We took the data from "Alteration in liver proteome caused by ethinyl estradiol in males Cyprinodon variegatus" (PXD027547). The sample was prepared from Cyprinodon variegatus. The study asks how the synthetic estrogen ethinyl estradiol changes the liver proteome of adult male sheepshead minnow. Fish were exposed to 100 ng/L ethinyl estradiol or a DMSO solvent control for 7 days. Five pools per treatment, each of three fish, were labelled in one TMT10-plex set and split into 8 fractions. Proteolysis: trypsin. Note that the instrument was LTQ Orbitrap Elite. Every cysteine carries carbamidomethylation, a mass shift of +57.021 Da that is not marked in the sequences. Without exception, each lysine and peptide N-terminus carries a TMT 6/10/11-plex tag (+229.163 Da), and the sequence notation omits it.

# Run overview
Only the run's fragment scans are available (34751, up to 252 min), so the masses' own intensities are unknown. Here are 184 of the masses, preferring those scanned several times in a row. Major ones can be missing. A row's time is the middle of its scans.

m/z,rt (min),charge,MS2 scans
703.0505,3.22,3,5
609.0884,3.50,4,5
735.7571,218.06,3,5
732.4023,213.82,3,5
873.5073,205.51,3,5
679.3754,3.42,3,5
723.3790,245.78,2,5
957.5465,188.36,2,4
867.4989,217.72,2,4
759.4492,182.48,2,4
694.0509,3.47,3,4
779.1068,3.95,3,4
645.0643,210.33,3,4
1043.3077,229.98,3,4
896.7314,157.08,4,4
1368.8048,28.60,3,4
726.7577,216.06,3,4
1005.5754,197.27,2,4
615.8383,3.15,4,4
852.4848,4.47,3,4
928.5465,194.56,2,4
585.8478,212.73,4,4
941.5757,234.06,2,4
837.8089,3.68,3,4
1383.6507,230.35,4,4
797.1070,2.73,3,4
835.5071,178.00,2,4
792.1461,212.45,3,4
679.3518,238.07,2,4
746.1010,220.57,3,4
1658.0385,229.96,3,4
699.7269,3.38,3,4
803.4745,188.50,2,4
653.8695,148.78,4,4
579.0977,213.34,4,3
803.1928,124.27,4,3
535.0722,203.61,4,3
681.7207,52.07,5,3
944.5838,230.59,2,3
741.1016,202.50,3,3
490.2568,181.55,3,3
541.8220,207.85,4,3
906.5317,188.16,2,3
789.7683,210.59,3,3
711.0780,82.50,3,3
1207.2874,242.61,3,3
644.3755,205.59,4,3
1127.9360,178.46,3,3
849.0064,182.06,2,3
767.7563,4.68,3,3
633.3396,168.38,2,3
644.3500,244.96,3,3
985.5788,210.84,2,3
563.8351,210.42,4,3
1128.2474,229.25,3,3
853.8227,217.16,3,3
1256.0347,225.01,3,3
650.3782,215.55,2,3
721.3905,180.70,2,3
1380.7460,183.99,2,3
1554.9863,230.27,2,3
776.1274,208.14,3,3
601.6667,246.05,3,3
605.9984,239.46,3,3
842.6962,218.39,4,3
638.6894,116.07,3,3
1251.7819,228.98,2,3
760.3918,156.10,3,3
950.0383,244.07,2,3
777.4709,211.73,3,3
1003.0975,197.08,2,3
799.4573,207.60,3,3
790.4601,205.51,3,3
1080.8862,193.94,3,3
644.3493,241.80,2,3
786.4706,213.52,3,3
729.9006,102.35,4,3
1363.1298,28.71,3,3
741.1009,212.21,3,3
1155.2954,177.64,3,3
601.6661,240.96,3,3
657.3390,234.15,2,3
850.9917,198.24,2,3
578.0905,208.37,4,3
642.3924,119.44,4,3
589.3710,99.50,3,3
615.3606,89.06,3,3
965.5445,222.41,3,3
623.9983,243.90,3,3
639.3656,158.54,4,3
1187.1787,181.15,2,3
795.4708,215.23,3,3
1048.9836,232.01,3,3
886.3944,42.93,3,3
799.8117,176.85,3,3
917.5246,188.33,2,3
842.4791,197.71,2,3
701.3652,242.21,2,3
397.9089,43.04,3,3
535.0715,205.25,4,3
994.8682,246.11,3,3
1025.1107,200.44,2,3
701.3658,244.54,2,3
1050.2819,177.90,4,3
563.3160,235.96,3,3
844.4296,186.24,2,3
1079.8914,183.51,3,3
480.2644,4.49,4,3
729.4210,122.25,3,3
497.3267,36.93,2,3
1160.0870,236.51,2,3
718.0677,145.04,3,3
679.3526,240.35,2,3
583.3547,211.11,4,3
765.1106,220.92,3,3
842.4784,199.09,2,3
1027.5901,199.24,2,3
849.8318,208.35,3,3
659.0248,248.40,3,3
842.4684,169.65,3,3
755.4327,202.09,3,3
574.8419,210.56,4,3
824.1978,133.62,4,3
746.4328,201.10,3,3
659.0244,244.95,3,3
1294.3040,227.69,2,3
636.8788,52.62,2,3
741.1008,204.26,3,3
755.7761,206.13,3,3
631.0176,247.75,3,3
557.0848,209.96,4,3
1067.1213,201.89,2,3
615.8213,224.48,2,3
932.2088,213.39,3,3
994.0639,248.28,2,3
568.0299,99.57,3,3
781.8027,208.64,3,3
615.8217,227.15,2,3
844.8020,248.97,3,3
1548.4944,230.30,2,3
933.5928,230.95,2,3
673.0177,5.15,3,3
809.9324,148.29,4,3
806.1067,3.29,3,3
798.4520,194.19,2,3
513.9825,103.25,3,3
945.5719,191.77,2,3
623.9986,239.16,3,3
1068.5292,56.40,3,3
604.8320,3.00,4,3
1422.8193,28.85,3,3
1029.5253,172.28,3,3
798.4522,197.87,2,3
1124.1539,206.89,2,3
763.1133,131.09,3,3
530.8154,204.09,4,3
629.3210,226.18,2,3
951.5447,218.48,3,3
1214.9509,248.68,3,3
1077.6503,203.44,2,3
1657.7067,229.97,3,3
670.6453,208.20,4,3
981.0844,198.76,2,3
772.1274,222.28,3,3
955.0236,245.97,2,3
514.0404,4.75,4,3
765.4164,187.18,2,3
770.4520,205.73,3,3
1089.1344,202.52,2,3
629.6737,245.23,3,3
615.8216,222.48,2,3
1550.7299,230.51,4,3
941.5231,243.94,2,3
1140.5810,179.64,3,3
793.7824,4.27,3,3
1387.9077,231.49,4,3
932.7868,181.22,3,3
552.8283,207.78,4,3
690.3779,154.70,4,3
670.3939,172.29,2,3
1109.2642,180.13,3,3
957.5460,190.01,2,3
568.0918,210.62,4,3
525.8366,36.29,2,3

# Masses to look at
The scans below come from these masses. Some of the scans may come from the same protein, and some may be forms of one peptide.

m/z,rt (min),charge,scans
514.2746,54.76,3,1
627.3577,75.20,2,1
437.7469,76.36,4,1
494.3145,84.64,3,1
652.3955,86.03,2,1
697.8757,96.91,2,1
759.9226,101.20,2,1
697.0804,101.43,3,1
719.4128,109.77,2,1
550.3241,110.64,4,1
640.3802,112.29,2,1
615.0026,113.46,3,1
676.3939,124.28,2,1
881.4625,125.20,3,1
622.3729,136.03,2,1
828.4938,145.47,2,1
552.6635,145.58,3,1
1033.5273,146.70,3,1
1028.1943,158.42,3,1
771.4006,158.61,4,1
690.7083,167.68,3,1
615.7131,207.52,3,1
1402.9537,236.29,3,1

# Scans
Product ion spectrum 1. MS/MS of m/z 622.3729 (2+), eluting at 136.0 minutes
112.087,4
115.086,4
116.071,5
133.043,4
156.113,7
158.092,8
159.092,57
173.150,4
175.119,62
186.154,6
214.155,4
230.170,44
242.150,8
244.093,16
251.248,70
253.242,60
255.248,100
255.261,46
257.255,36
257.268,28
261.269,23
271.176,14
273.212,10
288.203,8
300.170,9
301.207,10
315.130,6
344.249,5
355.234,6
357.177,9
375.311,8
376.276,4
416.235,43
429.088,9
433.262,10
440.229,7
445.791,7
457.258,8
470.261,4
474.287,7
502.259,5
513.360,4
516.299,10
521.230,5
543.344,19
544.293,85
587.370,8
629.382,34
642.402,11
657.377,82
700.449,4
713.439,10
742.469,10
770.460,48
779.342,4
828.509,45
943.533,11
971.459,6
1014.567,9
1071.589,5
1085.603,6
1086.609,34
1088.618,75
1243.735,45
Fragment annotation: y1 +R = 175.119; y2 +L = 288.203; y3 +W = 474.287; y4 +I = 587.370; y5 +L = 700.449; y6 +Q = 828.509; y7 +D = 943.533; b1 +A = 301.207; b2 +D = 416.235; b3 +Q = 544.293; b4 +L = 657.377; b5 +I = 770.460; y1-17 = 158.092; y2-17 = 271.176; y3-17 = 457.258; a1 = 273.212; a3 = 516.299; a4 = 629.382; a5 = 742.469; precursor = 1243.735; internal QLI = 355.234; internal DQL = 357.177; internal DQLI = 470.261; R-17 immonium = 112.087; W immonium = 159.092; intact tag = 230.170
Proposed sequence: ADQLIWLR
Match confidence: firm
From: Aspartate--tRNA ligase, cytoplasmic (A0A3Q2CH56)

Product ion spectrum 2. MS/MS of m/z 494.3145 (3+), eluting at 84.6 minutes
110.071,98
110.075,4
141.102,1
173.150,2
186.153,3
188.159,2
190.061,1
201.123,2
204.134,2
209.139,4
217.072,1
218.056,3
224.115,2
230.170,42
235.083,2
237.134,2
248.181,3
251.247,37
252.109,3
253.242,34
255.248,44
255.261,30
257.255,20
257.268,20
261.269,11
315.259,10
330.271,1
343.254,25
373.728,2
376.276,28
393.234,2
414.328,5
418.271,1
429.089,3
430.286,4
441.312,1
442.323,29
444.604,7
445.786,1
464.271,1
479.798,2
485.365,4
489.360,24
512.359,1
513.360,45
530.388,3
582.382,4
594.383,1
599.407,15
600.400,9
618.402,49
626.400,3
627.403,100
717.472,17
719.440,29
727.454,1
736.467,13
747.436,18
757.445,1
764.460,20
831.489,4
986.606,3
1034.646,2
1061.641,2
Fragment annotation: y1 +K = 376.276; y2 +L = 489.360; y3 +E = 618.402; y4 +V = 717.472; b1 +L = 343.254; b2 +V = 442.323; b3 +A = 513.360; b4 +N = 627.403; b5 +H = 764.460; b5-17 = 747.436; b5-18(2+) = 373.728; a1 = 315.259; a2 = 414.328; a3 = 485.365; a4 = 599.407; a5 = 736.467; internal HV-28 = 209.139; internal NH-28 = 224.115; internal HV = 237.134; internal NH = 252.109; H immonium = 110.071; intact tag = 230.170
Proposed sequence: LVANHVELK
Match confidence: firm
From: Dolichyl-diphosphooligosaccharide--protein glycosyltransferase subunit 2 (A0A3Q2C847)

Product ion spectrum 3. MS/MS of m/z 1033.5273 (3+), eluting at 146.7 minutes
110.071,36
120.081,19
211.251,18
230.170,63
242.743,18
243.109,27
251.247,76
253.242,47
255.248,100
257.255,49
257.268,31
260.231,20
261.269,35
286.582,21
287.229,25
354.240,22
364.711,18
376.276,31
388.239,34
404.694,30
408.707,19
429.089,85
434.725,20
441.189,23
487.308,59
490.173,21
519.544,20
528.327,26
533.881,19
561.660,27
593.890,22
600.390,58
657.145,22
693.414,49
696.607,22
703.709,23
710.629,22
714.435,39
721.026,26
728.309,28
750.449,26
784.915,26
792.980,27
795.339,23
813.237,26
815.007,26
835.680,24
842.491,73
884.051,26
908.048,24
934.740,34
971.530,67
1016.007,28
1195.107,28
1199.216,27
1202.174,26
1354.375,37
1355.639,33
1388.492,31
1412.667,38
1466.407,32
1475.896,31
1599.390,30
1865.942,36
Fragment annotation: y1 +K = 376.276; y15(2+) = 1016.007; b2 +SA = 388.239; b3 +V = 487.308; b4 +L = 600.390; b5 +N = 714.435; b6 +Q = 842.491; b7 +E = 971.530; y4-64 = 693.414; H immonium = 110.071; F immonium = 120.081; intact tag = 230.170
Proposed sequence: SAVLNQEPFTHNDGVFELNFM(+15.99)SK
Match confidence: good
From: Dolichyl-diphosphooligosaccharide--protein glycosyltransferase subunit 2 (A0A3Q2C847)

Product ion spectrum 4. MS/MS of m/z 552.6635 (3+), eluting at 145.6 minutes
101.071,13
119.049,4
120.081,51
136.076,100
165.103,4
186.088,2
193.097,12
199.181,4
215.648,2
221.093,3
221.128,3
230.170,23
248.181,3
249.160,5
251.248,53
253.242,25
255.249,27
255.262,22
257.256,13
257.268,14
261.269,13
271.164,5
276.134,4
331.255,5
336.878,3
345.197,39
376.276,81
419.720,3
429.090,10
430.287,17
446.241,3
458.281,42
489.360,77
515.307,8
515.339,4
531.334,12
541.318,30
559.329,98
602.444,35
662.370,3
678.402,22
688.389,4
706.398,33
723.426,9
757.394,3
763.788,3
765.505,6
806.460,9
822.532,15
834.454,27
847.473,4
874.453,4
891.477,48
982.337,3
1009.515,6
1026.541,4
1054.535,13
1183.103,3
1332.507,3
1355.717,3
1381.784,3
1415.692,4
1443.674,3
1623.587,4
Fragment annotation: y1 +K = 376.276; y2 +I = 489.360; y3 +L = 602.444; y4 +Y = 765.505; y5 +G = 822.532; b1 +D = 345.197; b2 +I = 458.281; b3 +T = 559.329; b4 +F = 706.398; b5 +Q = 834.454; b6 +G = 891.477; b7 +Y = 1054.535; b3-18 = 541.318; b4-18 = 688.389; b6-17 = 874.453; a2 = 430.287; a3 = 531.334; a4 = 678.402; a5 = 806.460; a7 = 1026.541; internal QG = 186.088; internal GY-28 = 193.097; internal GY = 221.093; internal FQ = 276.134; Q immonium = 101.071; F immonium = 120.081; Y immonium = 136.076; intact tag = 230.170
Proposed sequence: DITFQGYLIK
Match confidence: firm
From: Uncharacterized protein (A0A3Q2DC51)

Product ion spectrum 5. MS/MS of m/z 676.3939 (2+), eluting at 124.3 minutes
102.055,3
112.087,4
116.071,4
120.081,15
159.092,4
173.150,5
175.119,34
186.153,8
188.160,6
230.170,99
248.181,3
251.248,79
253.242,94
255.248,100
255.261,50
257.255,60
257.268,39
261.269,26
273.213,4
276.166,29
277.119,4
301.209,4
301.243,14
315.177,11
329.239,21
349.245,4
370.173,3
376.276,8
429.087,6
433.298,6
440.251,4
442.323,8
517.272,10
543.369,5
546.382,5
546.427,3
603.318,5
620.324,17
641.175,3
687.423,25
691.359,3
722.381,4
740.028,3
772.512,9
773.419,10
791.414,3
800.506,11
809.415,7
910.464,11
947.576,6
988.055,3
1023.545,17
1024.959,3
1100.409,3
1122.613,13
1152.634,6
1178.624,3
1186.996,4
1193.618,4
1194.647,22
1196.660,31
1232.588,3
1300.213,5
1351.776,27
Fragment annotation: y1 +R = 175.119; y2 +T = 276.166; y6 = 722.381; y7 +S = 809.415; y8 +T = 910.464; y9 +L = 1023.545; b1 +V = 329.239; b2 +L = 442.323; b3 +T = 543.369; b5 +SG = 687.423; b6 +I = 800.506; b7 +F = 947.576; a1 = 301.243; a6 = 772.512; precursor = 1351.776; E immonium = 102.055; R-17 immonium = 112.087; F immonium = 120.081; intact tag = 230.170
Proposed sequence: VLTSGIFETR
Match confidence: firm
From: Guanine nucleotide-binding protein G(s) subunit alpha (A0A3Q2C8D5)

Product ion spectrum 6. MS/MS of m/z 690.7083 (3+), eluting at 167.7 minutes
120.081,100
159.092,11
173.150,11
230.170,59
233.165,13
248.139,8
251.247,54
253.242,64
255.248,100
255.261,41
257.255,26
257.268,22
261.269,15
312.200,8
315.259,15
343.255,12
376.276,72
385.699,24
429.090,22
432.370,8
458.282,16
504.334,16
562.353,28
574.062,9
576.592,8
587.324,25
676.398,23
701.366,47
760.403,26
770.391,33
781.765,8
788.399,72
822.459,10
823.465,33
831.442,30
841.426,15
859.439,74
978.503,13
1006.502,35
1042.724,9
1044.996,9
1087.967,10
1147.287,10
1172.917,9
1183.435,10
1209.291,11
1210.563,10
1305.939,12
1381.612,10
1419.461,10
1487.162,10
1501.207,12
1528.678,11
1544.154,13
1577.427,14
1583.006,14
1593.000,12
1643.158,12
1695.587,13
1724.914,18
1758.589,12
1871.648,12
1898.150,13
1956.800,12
Fragment annotation: no assignments
Proposed sequence: no confident match

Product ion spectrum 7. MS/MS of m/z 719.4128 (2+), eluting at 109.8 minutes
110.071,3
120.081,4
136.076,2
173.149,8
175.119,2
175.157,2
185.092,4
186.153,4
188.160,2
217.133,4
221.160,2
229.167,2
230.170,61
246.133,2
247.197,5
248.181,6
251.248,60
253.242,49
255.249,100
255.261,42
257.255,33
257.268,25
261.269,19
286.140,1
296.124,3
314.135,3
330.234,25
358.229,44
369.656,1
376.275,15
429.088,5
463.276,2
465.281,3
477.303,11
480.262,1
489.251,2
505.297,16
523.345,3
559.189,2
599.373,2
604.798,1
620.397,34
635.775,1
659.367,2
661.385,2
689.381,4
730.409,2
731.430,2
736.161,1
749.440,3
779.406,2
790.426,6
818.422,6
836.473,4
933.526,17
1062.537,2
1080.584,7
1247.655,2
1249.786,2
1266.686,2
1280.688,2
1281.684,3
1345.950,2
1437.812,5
Fragment annotation: y1 +K = 376.275; y2 +F = 523.345; y3 +P = 620.397; y4 +E = 749.440; y5 +S = 836.473; y6 +P = 933.526; y7 +F = 1080.584; b1 +Q = 358.229; b2 +F = 505.297; b4 +PS = 689.381; b5 +E = 818.422; b7 +PF = 1062.537; y4-18 = 731.430; a1 = 330.234; a2 = 477.303; a4 = 661.385; a5 = 790.426; precursor = 1437.812; internal PSE-18 = 296.124; internal PSE = 314.135; F immonium = 120.081; intact tag = 230.170
Proposed sequence: QFPSEPFK
Match confidence: firm
From: Aspartate--tRNA ligase, cytoplasmic (A0A3Q2CH56)

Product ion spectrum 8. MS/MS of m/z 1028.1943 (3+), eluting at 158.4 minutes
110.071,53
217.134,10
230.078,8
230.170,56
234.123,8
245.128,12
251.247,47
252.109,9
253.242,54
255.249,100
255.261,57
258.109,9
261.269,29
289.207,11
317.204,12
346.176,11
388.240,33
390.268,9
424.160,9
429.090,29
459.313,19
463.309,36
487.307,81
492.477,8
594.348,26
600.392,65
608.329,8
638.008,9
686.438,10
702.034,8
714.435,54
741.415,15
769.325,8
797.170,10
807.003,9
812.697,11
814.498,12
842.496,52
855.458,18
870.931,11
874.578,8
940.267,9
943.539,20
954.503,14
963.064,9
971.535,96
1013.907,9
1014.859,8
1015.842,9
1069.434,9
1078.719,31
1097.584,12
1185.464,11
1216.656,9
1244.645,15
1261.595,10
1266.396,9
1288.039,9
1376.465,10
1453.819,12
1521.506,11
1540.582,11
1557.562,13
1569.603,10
Compared with scan 3, this peptide measures about 16.00 Da lighter. Recurring here: scan 3's b2, b3, b4, b5, b6 and b7.
Fragment annotation: y2 +SK = 463.309; y3 +M = 594.348; y4 +F = 741.415; y5 +N = 855.458; y7 +EL = 1097.584; y8 +F = 1244.645; b1 +S = 317.204; b2 +A = 388.240; b3 +V = 487.307; b4 +L = 600.392; b5 +N = 714.435; b6 +Q = 842.496; b7 +E = 971.535; b7-17 = 954.503; a1 = 289.207; a3 = 459.313; a5 = 686.438; a6 = 814.498; a7 = 943.539; internal PF-28 = 217.134; internal ND = 230.078; internal PF = 245.128; internal HN = 252.109; internal QE = 258.109; internal PFT = 346.176; internal HNDG = 424.160; H immonium = 110.071; intact tag = 230.170
Proposed sequence: SAVLNQEPFTHNDGVFELNFMSK
Match confidence: firm
From: Dolichyl-diphosphooligosaccharide--protein glycosyltransferase subunit 2 (A0A3Q2C847)

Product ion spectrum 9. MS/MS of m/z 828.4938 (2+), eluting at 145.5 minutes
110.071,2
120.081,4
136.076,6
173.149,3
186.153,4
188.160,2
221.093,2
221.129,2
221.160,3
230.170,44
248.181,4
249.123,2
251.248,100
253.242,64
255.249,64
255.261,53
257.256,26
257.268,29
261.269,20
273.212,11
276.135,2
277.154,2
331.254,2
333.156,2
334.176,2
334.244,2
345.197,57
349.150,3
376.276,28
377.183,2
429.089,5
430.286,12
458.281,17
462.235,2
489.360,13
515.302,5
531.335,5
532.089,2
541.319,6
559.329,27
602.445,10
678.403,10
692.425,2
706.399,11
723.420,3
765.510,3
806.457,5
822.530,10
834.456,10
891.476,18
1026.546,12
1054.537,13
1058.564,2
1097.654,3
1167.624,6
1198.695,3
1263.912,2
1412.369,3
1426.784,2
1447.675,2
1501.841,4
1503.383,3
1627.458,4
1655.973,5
The same neutral mass as scan 4, at another charge and at about the same time. Shared peaks include that scan's b5, b6, b7, y1, y2, y3, y4 and y5.
Fragment annotation: y1 +K = 376.276; y2 +I = 489.360; y3 +L = 602.445; y4 +Y = 765.510; y5 +G = 822.530; y7 +FQ = 1097.654; y8 +T = 1198.695; b1 +D = 345.197; b2 +I = 458.281; b3 +T = 559.329; b4 +F = 706.399; b5 +Q = 834.456; b6 +G = 891.476; b7 +Y = 1054.537; b8 +L = 1167.624; b3-18 = 541.319; a2 = 430.286; a3 = 531.335; a4 = 678.403; a5 = 806.457; a7 = 1026.546; precursor = 1655.973; internal FQG = 333.156; internal GYL = 334.176; internal QGY = 349.150; internal TFQ = 377.183; internal QGYL = 462.235; F immonium = 120.081; Y immonium = 136.076; intact tag = 230.170
Proposed sequence: DITFQGYLIK
Match confidence: firm
From: Uncharacterized protein (A0A3Q2DC51)

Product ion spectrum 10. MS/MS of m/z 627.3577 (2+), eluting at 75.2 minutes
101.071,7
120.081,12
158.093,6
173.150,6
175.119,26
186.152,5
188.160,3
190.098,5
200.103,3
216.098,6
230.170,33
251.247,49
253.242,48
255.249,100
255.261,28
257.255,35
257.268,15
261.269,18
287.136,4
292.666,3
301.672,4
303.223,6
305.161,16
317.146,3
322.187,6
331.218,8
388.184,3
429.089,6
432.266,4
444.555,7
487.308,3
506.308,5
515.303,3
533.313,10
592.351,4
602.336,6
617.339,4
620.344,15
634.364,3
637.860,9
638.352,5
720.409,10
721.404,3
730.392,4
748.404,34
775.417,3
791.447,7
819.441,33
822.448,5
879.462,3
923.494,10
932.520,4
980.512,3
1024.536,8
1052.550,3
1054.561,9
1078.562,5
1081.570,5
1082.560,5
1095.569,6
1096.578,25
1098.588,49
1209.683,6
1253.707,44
Fragment annotation: y1 +R = 175.119; y2 +F = 322.187; y4 +AI = 506.308; y5 +Q = 634.364; y6 +S = 721.404; y7 +T = 822.448; y8 +T = 923.494; b1 +T = 331.218; b2 +T = 432.266; b3 +T = 533.313; b4 +S = 620.344; b5 +Q = 748.404; b6 +A = 819.441; b7 +I = 932.520; y1-17 = 158.093; y2-17 = 305.161; y5-17 = 617.339; b3-18 = 515.303; b4-18 = 602.336; b5-18 = 730.392; a1 = 303.223; a4 = 592.351; a5 = 720.409; a6 = 791.447; precursor = 1253.707; internal SQA = 287.136; internal TSQ = 317.146; internal TSQA = 388.184; Q immonium = 101.071; F immonium = 120.081; intact tag = 230.170
Proposed sequence: TTTSQAIFR
Match confidence: firm
From: Aspartate--tRNA ligase, cytoplasmic (A0A3Q2CH56)

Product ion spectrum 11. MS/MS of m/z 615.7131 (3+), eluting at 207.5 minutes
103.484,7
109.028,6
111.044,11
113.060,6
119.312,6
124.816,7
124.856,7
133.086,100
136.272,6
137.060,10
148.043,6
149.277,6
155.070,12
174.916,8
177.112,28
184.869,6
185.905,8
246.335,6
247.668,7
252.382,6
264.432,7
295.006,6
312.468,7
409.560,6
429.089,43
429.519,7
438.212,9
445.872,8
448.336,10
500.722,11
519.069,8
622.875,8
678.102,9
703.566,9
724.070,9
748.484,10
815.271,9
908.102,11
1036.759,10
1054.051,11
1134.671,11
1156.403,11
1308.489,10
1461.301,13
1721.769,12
Fragment annotation: no assignments
Proposed sequence: no peptide assigned

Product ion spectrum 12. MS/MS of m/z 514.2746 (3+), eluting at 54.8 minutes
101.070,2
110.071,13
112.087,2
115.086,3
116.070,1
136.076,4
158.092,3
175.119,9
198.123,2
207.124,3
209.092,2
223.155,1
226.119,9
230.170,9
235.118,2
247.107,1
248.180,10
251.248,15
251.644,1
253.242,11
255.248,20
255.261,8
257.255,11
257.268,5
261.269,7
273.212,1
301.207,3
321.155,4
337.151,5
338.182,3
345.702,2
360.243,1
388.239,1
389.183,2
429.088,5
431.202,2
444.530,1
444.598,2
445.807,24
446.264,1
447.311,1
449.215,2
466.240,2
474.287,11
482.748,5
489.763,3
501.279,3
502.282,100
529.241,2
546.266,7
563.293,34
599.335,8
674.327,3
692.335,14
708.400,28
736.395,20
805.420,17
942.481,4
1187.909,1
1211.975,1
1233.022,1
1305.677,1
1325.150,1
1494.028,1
Fragment annotation: y1 +R = 175.119; y2 +Y = 338.182; y3 +Q = 466.240; y4 +P = 563.293; y5 +E = 692.335; y6 +I = 805.420; y7 +H = 942.481; b1 +A = 301.207; b2 +S = 388.239; b4 +GG = 502.282; b5 +P = 599.335; b6 +H = 736.395; b8(2+) +IE = 489.763; y1-17 = 158.092; y2-17 = 321.155; y3-17 = 449.215; y4-17 = 546.266; y5-18 = 674.327; a1 = 273.212; a2 = 360.243; a4 = 474.287; a6 = 708.400; internal PQ-28 = 198.123; internal PH-28 = 207.124; internal PQ = 226.119; internal PH = 235.118; internal PQY = 389.183; Q immonium = 101.070; H immonium = 110.071; R-17 immonium = 112.087; Y immonium = 136.076; intact tag = 230.170
Proposed sequence: ASGGPHIEPQYR
Match confidence: firm
From: NADH dehydrogenase [ubiquinone] 1 beta subcomplex subunit 2, mitochondrial (A0A3Q2GP45)

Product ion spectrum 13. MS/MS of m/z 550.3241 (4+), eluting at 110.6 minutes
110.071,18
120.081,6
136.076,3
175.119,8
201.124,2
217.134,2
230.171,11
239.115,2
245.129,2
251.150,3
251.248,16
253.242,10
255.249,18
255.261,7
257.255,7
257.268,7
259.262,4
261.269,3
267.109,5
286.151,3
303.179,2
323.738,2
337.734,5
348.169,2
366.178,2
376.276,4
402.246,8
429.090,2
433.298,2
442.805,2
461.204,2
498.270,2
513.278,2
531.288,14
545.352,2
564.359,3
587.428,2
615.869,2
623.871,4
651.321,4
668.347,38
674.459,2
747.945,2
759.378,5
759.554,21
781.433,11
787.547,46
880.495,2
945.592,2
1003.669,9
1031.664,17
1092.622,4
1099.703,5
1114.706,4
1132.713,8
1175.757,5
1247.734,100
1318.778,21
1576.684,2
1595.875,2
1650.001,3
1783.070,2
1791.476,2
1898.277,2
Fragment annotation: y1 +R = 175.119; y2 +Q = 303.179; y3 +V = 402.246; y4 +E = 531.288; y5 +H = 668.347; y6 +I = 781.433; y7 +V = 880.495; b1 +K = 587.428; b2 +S = 674.459; b2(2+) = 337.734; b3 +L = 787.547; b4(2+) +P = 442.805; b5 +F = 1031.664; b6 +T = 1132.713; b7 +D = 1247.734; b8 +A = 1318.778; y2-17 = 286.151; y4-18 = 513.278; y5-17 = 651.321; b6-18 = 1114.706; a3 = 759.554; a5 = 1003.669; internal SL = 201.124; internal PF-28 = 217.134; internal HE-28 = 239.115; internal PF = 245.129; internal IH = 251.150; internal HE = 267.109; internal HEV-18 = 348.169; internal HEV = 366.178; internal PFTD = 461.204; H immonium = 110.071; F immonium = 120.081; intact tag = 230.171
Proposed sequence: KSLPFTDAVIHEVQR
Match confidence: firm
From: Cytochrome P450 2G1-like (A0A3Q2FQG3)

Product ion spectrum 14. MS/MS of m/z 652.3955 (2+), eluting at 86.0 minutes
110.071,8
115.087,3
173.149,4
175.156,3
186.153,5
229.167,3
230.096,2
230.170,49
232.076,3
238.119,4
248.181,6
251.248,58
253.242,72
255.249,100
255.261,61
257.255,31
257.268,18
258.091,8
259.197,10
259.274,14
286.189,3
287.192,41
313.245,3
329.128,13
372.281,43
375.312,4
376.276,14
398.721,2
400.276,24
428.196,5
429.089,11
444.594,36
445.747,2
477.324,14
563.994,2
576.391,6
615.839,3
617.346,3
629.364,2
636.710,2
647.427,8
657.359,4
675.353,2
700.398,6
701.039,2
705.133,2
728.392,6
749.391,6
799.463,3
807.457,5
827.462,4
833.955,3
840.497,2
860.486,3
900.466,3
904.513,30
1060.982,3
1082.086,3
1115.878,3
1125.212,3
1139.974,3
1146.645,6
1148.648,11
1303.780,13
Fragment annotation: y1 +K = 376.276; y2 +T = 477.324; y3 +V = 576.391; y4 +A = 647.427; y5 +C = 807.457; y6 +P = 904.513; b1 +G = 287.192; b2 +I = 400.276; b4 +PC = 657.359; b5 +A = 728.392; b6 +V = 827.462; a1 = 259.197; a2 = 372.281; a4 = 629.364; a5 = 700.398; precursor = 1303.780; internal PCA = 329.128; internal PCAV = 428.196; intact tag = 230.170
Proposed sequence: GIPCAVTK
Match confidence: firm
From: Complement component 6, duplicate 1 (A0A3Q2D029)

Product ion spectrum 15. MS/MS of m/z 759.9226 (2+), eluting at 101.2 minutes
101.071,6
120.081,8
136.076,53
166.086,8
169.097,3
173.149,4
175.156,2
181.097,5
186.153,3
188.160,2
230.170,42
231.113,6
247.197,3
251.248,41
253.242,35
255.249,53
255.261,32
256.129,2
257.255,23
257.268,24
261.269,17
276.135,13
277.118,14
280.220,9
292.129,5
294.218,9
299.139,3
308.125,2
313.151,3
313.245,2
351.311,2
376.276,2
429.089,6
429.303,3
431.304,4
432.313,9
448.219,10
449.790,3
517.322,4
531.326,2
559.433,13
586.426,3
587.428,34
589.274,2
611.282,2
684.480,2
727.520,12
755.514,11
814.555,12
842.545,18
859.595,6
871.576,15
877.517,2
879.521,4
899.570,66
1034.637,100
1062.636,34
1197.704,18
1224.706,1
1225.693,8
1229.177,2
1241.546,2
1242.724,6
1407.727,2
Fragment annotation: y1 +F = 166.086; b1 +K = 587.428; b2 +P = 684.480; b3 +A = 755.514; b4 +S = 842.545; b5 +G = 899.570; b6 +Y = 1062.636; b7 +Y = 1225.693; y2-18 = 276.135; y2-17 = 277.118; a1 = 559.433; a3 = 727.520; a4 = 814.555; a5 = 871.576; a6 = 1034.637; a7 = 1197.704; internal PAS = 256.129; internal SGY = 308.125; internal PASG = 313.151; Q immonium = 101.071; F immonium = 120.081; Y immonium = 136.076; intact tag = 230.170
Proposed sequence: KPASGYYQF
Match confidence: firm
From: Dolichyl-diphosphooligosaccharide--protein glycosyltransferase subunit 2 (A0A3Q2C847)

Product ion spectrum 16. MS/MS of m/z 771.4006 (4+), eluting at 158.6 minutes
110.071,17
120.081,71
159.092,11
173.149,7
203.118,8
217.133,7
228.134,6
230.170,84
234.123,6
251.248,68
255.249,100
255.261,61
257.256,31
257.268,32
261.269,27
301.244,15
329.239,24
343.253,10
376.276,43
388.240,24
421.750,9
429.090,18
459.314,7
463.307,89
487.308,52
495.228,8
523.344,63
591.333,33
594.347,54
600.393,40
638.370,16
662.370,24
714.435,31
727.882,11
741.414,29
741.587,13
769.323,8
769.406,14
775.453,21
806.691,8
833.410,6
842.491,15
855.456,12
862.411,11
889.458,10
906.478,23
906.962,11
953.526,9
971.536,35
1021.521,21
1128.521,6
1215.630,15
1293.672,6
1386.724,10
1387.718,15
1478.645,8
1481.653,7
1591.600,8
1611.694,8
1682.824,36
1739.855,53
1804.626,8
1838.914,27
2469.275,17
Same neutral mass as scan 8, in a different charge state and at about the same time. The peaks in common include that scan's b4, b5, b6, b7, y2, y3, y4 and y5.
Fragment annotation: y1 +K = 376.276; y2 +S = 463.307; y3 +M = 594.347; y4 +F = 741.414; y5 +N = 855.456; b2 +SA = 388.240; b3 +V = 487.308; b4 +L = 600.393; b5 +N = 714.435; b6 +Q = 842.491; b7 +E = 971.536; b13 = 1682.824; b14 +G = 1739.855; b15 +V = 1838.914; b7-18 = 953.526; b13-17(2+) = 833.410; a3 = 459.314; internal LN = 228.134; H immonium = 110.071; F immonium = 120.081; intact tag = 230.170
Proposed sequence: SAVLNQEPFTHNDGVFELNFMSK
Match confidence: firm
From: Dolichyl-diphosphooligosaccharide--protein glycosyltransferase subunit 2 (A0A3Q2C847)

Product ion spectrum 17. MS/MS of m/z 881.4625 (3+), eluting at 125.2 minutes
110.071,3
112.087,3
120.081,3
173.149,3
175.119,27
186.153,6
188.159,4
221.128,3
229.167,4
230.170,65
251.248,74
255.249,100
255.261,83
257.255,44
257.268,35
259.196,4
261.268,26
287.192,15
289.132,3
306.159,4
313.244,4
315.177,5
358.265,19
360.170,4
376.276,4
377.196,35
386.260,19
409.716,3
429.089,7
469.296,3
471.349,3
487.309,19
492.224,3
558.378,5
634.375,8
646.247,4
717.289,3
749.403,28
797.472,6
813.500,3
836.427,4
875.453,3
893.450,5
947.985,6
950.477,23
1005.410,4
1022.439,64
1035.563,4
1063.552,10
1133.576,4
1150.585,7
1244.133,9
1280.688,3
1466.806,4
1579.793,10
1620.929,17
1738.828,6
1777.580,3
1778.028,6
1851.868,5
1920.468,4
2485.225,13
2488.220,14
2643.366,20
Fragment annotation: y1 +R = 175.119; y2 +M = 306.159; y3 +A = 377.196; y4 +D = 492.224; y9 = 1022.439; y12 +SLK = 1579.793; y14(2+) +GI = 875.453; b1 +G = 287.192; b2 +V = 386.260; b3 +T = 487.309; b4 +F = 634.375; b5 +D = 749.403; b6 +S = 836.427; b7 +G = 893.450; b8 +G = 950.477; b9 +I = 1063.552; b10 +S = 1150.585; b12 +LK = 1620.929; b18(2+) = 1133.576; y2-17 = 289.132; y3-17 = 360.170; y9-17 = 1005.410; b3-18 = 469.296; a1 = 259.196; a2 = 358.265; a9 = 1035.563; internal SLK = 558.378; internal PSQSMD = 646.247; R-17 immonium = 112.087; F immonium = 120.081; intact tag = 230.170
Proposed sequence: GVTFDSGGISLKPSQSMDAMR
Match confidence: firm
From: Cytosol aminopeptidase (A0A3Q2CQQ2)

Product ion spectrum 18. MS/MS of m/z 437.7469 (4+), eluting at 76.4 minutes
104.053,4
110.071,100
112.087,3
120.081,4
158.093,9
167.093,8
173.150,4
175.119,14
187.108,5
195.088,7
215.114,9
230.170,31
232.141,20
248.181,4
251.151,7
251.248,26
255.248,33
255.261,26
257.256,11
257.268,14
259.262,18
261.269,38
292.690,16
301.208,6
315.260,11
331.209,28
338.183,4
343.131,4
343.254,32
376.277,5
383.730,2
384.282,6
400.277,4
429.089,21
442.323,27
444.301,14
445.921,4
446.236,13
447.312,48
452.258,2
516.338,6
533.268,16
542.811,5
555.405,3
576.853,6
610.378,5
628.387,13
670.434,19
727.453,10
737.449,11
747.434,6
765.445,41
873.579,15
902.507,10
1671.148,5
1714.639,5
Fragment annotation: y1 +R = 175.119; y2 +G = 232.141; y3 +V = 331.209; y4 +D = 446.236; y5 +S = 533.268; b1 +L = 343.254; b2 +T = 444.301; b4 +PS = 628.387; b5 +H = 765.445; b6 +H = 902.507; y1-17 = 158.093; y2-17 = 215.114; b4-18 = 610.378; b5-18 = 747.434; b8-18(2+) = 542.811; a1 = 315.260; a5 = 737.449; internal HL = 251.151; internal HLS = 338.183; H immonium = 110.071; R-17 immonium = 112.087; intact tag = 230.170
Proposed sequence: LTPSHHLSLSDVGR
Match confidence: firm
From: Dolichyl-diphosphooligosaccharide--protein glycosyltransferase subunit 2 (A0A3Q2C847)

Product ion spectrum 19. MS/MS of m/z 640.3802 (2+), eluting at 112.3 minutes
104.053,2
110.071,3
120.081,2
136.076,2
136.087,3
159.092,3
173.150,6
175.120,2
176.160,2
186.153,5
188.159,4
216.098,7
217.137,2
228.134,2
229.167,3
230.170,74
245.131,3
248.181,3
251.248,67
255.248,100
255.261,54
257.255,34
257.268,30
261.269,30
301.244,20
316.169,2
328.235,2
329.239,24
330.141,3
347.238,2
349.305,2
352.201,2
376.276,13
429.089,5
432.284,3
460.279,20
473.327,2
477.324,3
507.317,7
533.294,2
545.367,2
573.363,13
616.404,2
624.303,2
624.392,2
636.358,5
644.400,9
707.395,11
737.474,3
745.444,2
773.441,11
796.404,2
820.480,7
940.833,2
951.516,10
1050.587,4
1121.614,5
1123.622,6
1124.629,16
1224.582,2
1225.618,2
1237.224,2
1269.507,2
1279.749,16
Fragment annotation: y1 +K = 376.276; y2 +M = 507.317; y3 +E = 636.358; y4 +A = 707.395; y5 +L = 820.480; y6 +M = 951.516; b1 +V = 329.239; b2 +M = 460.279; b3 +L = 573.363; b4 +A = 644.400; b5 +E = 773.441; a1 = 301.244; a2 = 432.284; a3 = 545.367; a4 = 616.404; a5 = 745.444; precursor = 1279.749; internal MLA = 316.169; M immonium = 104.053; intact tag = 230.170
Proposed sequence: VMLAEMK
Match confidence: firm
From: Protein kinase C (A0A3Q2D0P9)

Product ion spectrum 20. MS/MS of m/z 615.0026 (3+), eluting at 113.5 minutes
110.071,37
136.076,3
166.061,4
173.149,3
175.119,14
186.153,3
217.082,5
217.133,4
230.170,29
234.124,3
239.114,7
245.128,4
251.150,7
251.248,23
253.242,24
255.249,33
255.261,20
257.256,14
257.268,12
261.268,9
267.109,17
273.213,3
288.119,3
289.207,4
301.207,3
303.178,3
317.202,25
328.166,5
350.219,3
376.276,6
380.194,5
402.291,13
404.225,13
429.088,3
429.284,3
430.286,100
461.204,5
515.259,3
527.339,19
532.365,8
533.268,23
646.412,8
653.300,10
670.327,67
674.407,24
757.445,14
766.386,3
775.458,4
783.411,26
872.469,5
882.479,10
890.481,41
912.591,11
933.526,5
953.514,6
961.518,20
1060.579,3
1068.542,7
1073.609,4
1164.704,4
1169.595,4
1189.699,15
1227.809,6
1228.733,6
Fragment annotation: y1 +R = 175.119; y2 +Q = 303.178; y3 +T = 404.225; y4 +E = 533.268; y5 +H = 670.327; y6 +I = 783.411; y7 +V = 882.479; y8 +A = 953.514; y9 +D = 1068.542; y10 +T = 1169.595; b1 +S = 317.202; b2 +L = 430.286; b3 +P = 527.339; b4 +F = 674.407; b5 +T = 775.458; b6 +D = 890.481; b7 +A = 961.518; b8 +V = 1060.579; y4-18 = 515.259; y5-17 = 653.300; y6-17 = 766.386; b5-18 = 757.445; b6-18 = 872.469; a1 = 289.207; a2 = 402.291; a4 = 646.412; a7 = 933.526; internal TD = 217.082; internal PF-28 = 217.133; internal HE-28 = 239.114; internal PF = 245.128; internal IH = 251.150; internal HE = 267.109; internal TDA = 288.119; internal VIH = 350.219; internal IHE = 380.194; internal PFTD = 461.204; H immonium = 110.071; intact tag = 230.170
Proposed sequence: SLPFTDAVIHETQR
Match confidence: firm
From: Uncharacterized protein (A0A3Q2DC51)

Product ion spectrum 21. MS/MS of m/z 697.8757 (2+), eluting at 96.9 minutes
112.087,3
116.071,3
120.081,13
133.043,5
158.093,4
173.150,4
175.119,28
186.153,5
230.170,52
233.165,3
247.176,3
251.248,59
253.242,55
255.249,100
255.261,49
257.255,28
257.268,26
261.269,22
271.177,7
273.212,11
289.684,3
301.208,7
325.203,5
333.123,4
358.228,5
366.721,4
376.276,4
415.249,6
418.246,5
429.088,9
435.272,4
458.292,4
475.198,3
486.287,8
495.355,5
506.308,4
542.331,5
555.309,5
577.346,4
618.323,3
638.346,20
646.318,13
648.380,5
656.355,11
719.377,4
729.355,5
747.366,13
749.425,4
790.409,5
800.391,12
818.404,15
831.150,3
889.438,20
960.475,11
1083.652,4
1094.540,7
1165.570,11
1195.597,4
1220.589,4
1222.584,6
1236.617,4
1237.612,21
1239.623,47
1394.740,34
Fragment annotation: y1 +R = 175.119; y3 +FL = 435.272; y4 +A = 506.308; y5 +A = 577.346; y6 +A = 648.380; y7 +T = 749.425; y11 = 1094.540; b1 +A = 301.208; b2 +G = 358.228; b3 +G = 415.249; b4 +A = 486.287; b5 +C = 646.318; b6 +T = 747.366; b7 +A = 818.404; b8 +A = 889.438; b9 +A = 960.475; y1-17 = 158.093; y2-17 = 271.177; y3-17 = 418.246; b6-18 = 729.355; b7-18 = 800.391; a1 = 273.212; a4 = 458.292; a5 = 618.323; a7 = 790.409; precursor = 1394.740; internal ACT = 333.123; R-17 immonium = 112.087; F immonium = 120.081; C(cam) immonium = 133.043; intact tag = 230.170
Proposed sequence: AGGACTAAAFLR
Match confidence: firm
From: Cytosol aminopeptidase (A0A3Q2CQQ2)

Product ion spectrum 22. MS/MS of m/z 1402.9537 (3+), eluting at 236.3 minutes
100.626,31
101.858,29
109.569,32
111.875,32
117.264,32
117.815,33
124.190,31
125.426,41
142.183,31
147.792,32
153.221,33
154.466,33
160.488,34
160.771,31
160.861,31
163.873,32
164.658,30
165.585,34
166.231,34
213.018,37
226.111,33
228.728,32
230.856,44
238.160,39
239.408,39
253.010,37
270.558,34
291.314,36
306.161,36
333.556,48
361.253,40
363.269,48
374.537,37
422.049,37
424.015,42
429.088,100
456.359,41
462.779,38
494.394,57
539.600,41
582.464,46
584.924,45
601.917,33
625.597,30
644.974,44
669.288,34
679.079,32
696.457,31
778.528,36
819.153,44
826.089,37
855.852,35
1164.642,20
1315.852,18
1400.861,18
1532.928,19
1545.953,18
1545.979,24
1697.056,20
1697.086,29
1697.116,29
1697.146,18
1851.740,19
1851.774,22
Fragment annotation: no assignments
Proposed sequence: unassigned

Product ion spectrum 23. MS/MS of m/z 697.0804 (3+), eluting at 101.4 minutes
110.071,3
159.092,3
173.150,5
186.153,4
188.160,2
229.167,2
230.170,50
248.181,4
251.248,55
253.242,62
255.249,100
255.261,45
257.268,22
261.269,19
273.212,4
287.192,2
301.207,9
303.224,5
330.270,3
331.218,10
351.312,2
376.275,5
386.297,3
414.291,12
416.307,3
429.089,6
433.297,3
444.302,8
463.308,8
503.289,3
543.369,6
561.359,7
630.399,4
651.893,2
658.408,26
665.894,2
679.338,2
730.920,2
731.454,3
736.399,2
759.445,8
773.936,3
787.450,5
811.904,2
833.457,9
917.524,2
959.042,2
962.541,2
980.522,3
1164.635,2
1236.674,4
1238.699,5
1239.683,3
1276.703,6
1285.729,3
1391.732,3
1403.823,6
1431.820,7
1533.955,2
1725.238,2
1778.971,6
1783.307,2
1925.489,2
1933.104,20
Fragment annotation: y1 +K = 376.275; y2 +G = 433.297; y3 +Q = 561.359; y4 +P = 658.408; y5 +E = 787.450; y7(2+) +WK = 665.894; y9(2+) +SE = 773.936; b1 +T = 331.218; b2 +L = 444.302; b3 +V = 543.369; b4 +S = 630.399; b5 +E = 759.445; b7(2+) +WK = 651.893; b8 +E = 1431.820; a1 = 303.224; a2 = 416.307; a5 = 731.454; a8 = 1403.823; W immonium = 159.092; intact tag = 230.170
Proposed sequence: TLVSEWKEPQGK
Match confidence: firm
From: DNA damage-binding protein 1 (A0A3Q2G2R5)

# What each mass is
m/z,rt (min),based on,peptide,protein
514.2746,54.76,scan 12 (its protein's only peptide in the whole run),ASGGPHIEPQYR,"NADH dehydrogenase [ubiquinone] 1 beta subcomplex subunit 2, mitochondrial (A0A3Q2GP45) (rests on one peptide)"
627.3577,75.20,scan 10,TTTSQAIFR,"Aspartate--tRNA ligase, cytoplasmic (A0A3Q2CH56)"
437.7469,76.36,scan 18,LTPSHHLSLSDVGR,Dolichyl-diphosphooligosaccharide--protein glycosyltransferase subunit 2 (A0A3Q2C847)
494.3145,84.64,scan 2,LVANHVELK,Dolichyl-diphosphooligosaccharide--protein glycosyltransferase subunit 2 (A0A3Q2C847)
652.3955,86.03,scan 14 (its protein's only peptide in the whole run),GIPCAVTK,"Complement component 6, duplicate 1 (A0A3Q2D029) (rests on one peptide)"
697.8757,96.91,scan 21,AGGACTAAAFLR,Cytosol aminopeptidase (A0A3Q2CQQ2)
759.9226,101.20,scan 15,KPASGYYQF,Dolichyl-diphosphooligosaccharide--protein glycosyltransferase subunit 2 (A0A3Q2C847)
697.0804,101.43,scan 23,TLVSEWKEPQGK,DNA damage-binding protein 1 (A0A3Q2G2R5)
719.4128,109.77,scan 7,QFPSEPFK,"Aspartate--tRNA ligase, cytoplasmic (A0A3Q2CH56)"
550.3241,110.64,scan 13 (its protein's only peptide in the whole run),KSLPFTDAVIHEVQR,Cytochrome P450 2G1-like (A0A3Q2FQG3) (rests on one peptide)
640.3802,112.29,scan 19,VMLAEMK,Protein kinase C (A0A3Q2D0P9)
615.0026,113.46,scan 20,SLPFTDAVIHETQR,Uncharacterized protein (A0A3Q2DC51)
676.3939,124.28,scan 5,VLTSGIFETR,Guanine nucleotide-binding protein G(s) subunit alpha (A0A3Q2C8D5)
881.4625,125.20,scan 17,GVTFDSGGISLKPSQSMDAMR,Cytosol aminopeptidase (A0A3Q2CQQ2)
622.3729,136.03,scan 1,ADQLIWLR,"Aspartate--tRNA ligase, cytoplasmic (A0A3Q2CH56)"
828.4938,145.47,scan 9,DITFQGYLIK,Uncharacterized protein (A0A3Q2DC51)
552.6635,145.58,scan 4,DITFQGYLIK,Uncharacterized protein (A0A3Q2DC51)
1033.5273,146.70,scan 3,SAVLNQEPFTHNDGVFELNFM(+15.99)SK,Dolichyl-diphosphooligosaccharide--protein glycosyltransferase subunit 2 (A0A3Q2C847)
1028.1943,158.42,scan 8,SAVLNQEPFTHNDGVFELNFMSK,Dolichyl-diphosphooligosaccharide--protein glycosyltransferase subunit 2 (A0A3Q2C847)
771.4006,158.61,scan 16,SAVLNQEPFTHNDGVFELNFMSK,Dolichyl-diphosphooligosaccharide--protein glycosyltransferase subunit 2 (A0A3Q2C847)
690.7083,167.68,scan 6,no label,-
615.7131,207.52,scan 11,no label,-
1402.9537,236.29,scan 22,no label,-

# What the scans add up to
- Scans 1, 7 and 10: 3 peptides of Aspartate--tRNA ligase, cytoplasmic (A0A3Q2CH56). These scans cover residues 86-93, 219-227 and 361-368 of its 531 residues.
- Scans 2, 3, 8, 15, 16 and 18: 4 peptides of Dolichyl-diphosphooligosaccharide--protein glycosyltransferase subunit 2 (A0A3Q2C847). These scans cover residues 25-38, 319-350 and 360-368 of its 633 residues.
- Scans 4, 9 and 20: 2 peptides of Uncharacterized protein (A0A3Q2DC51). These scans cover residues 34-47 and 63-72 of its 111 residues.
- Scans 17 and 21: 2 peptides of Cytosol aminopeptidase (A0A3Q2CQQ2). These scans cover residues 280-300 and 456-467 of its 516 residues.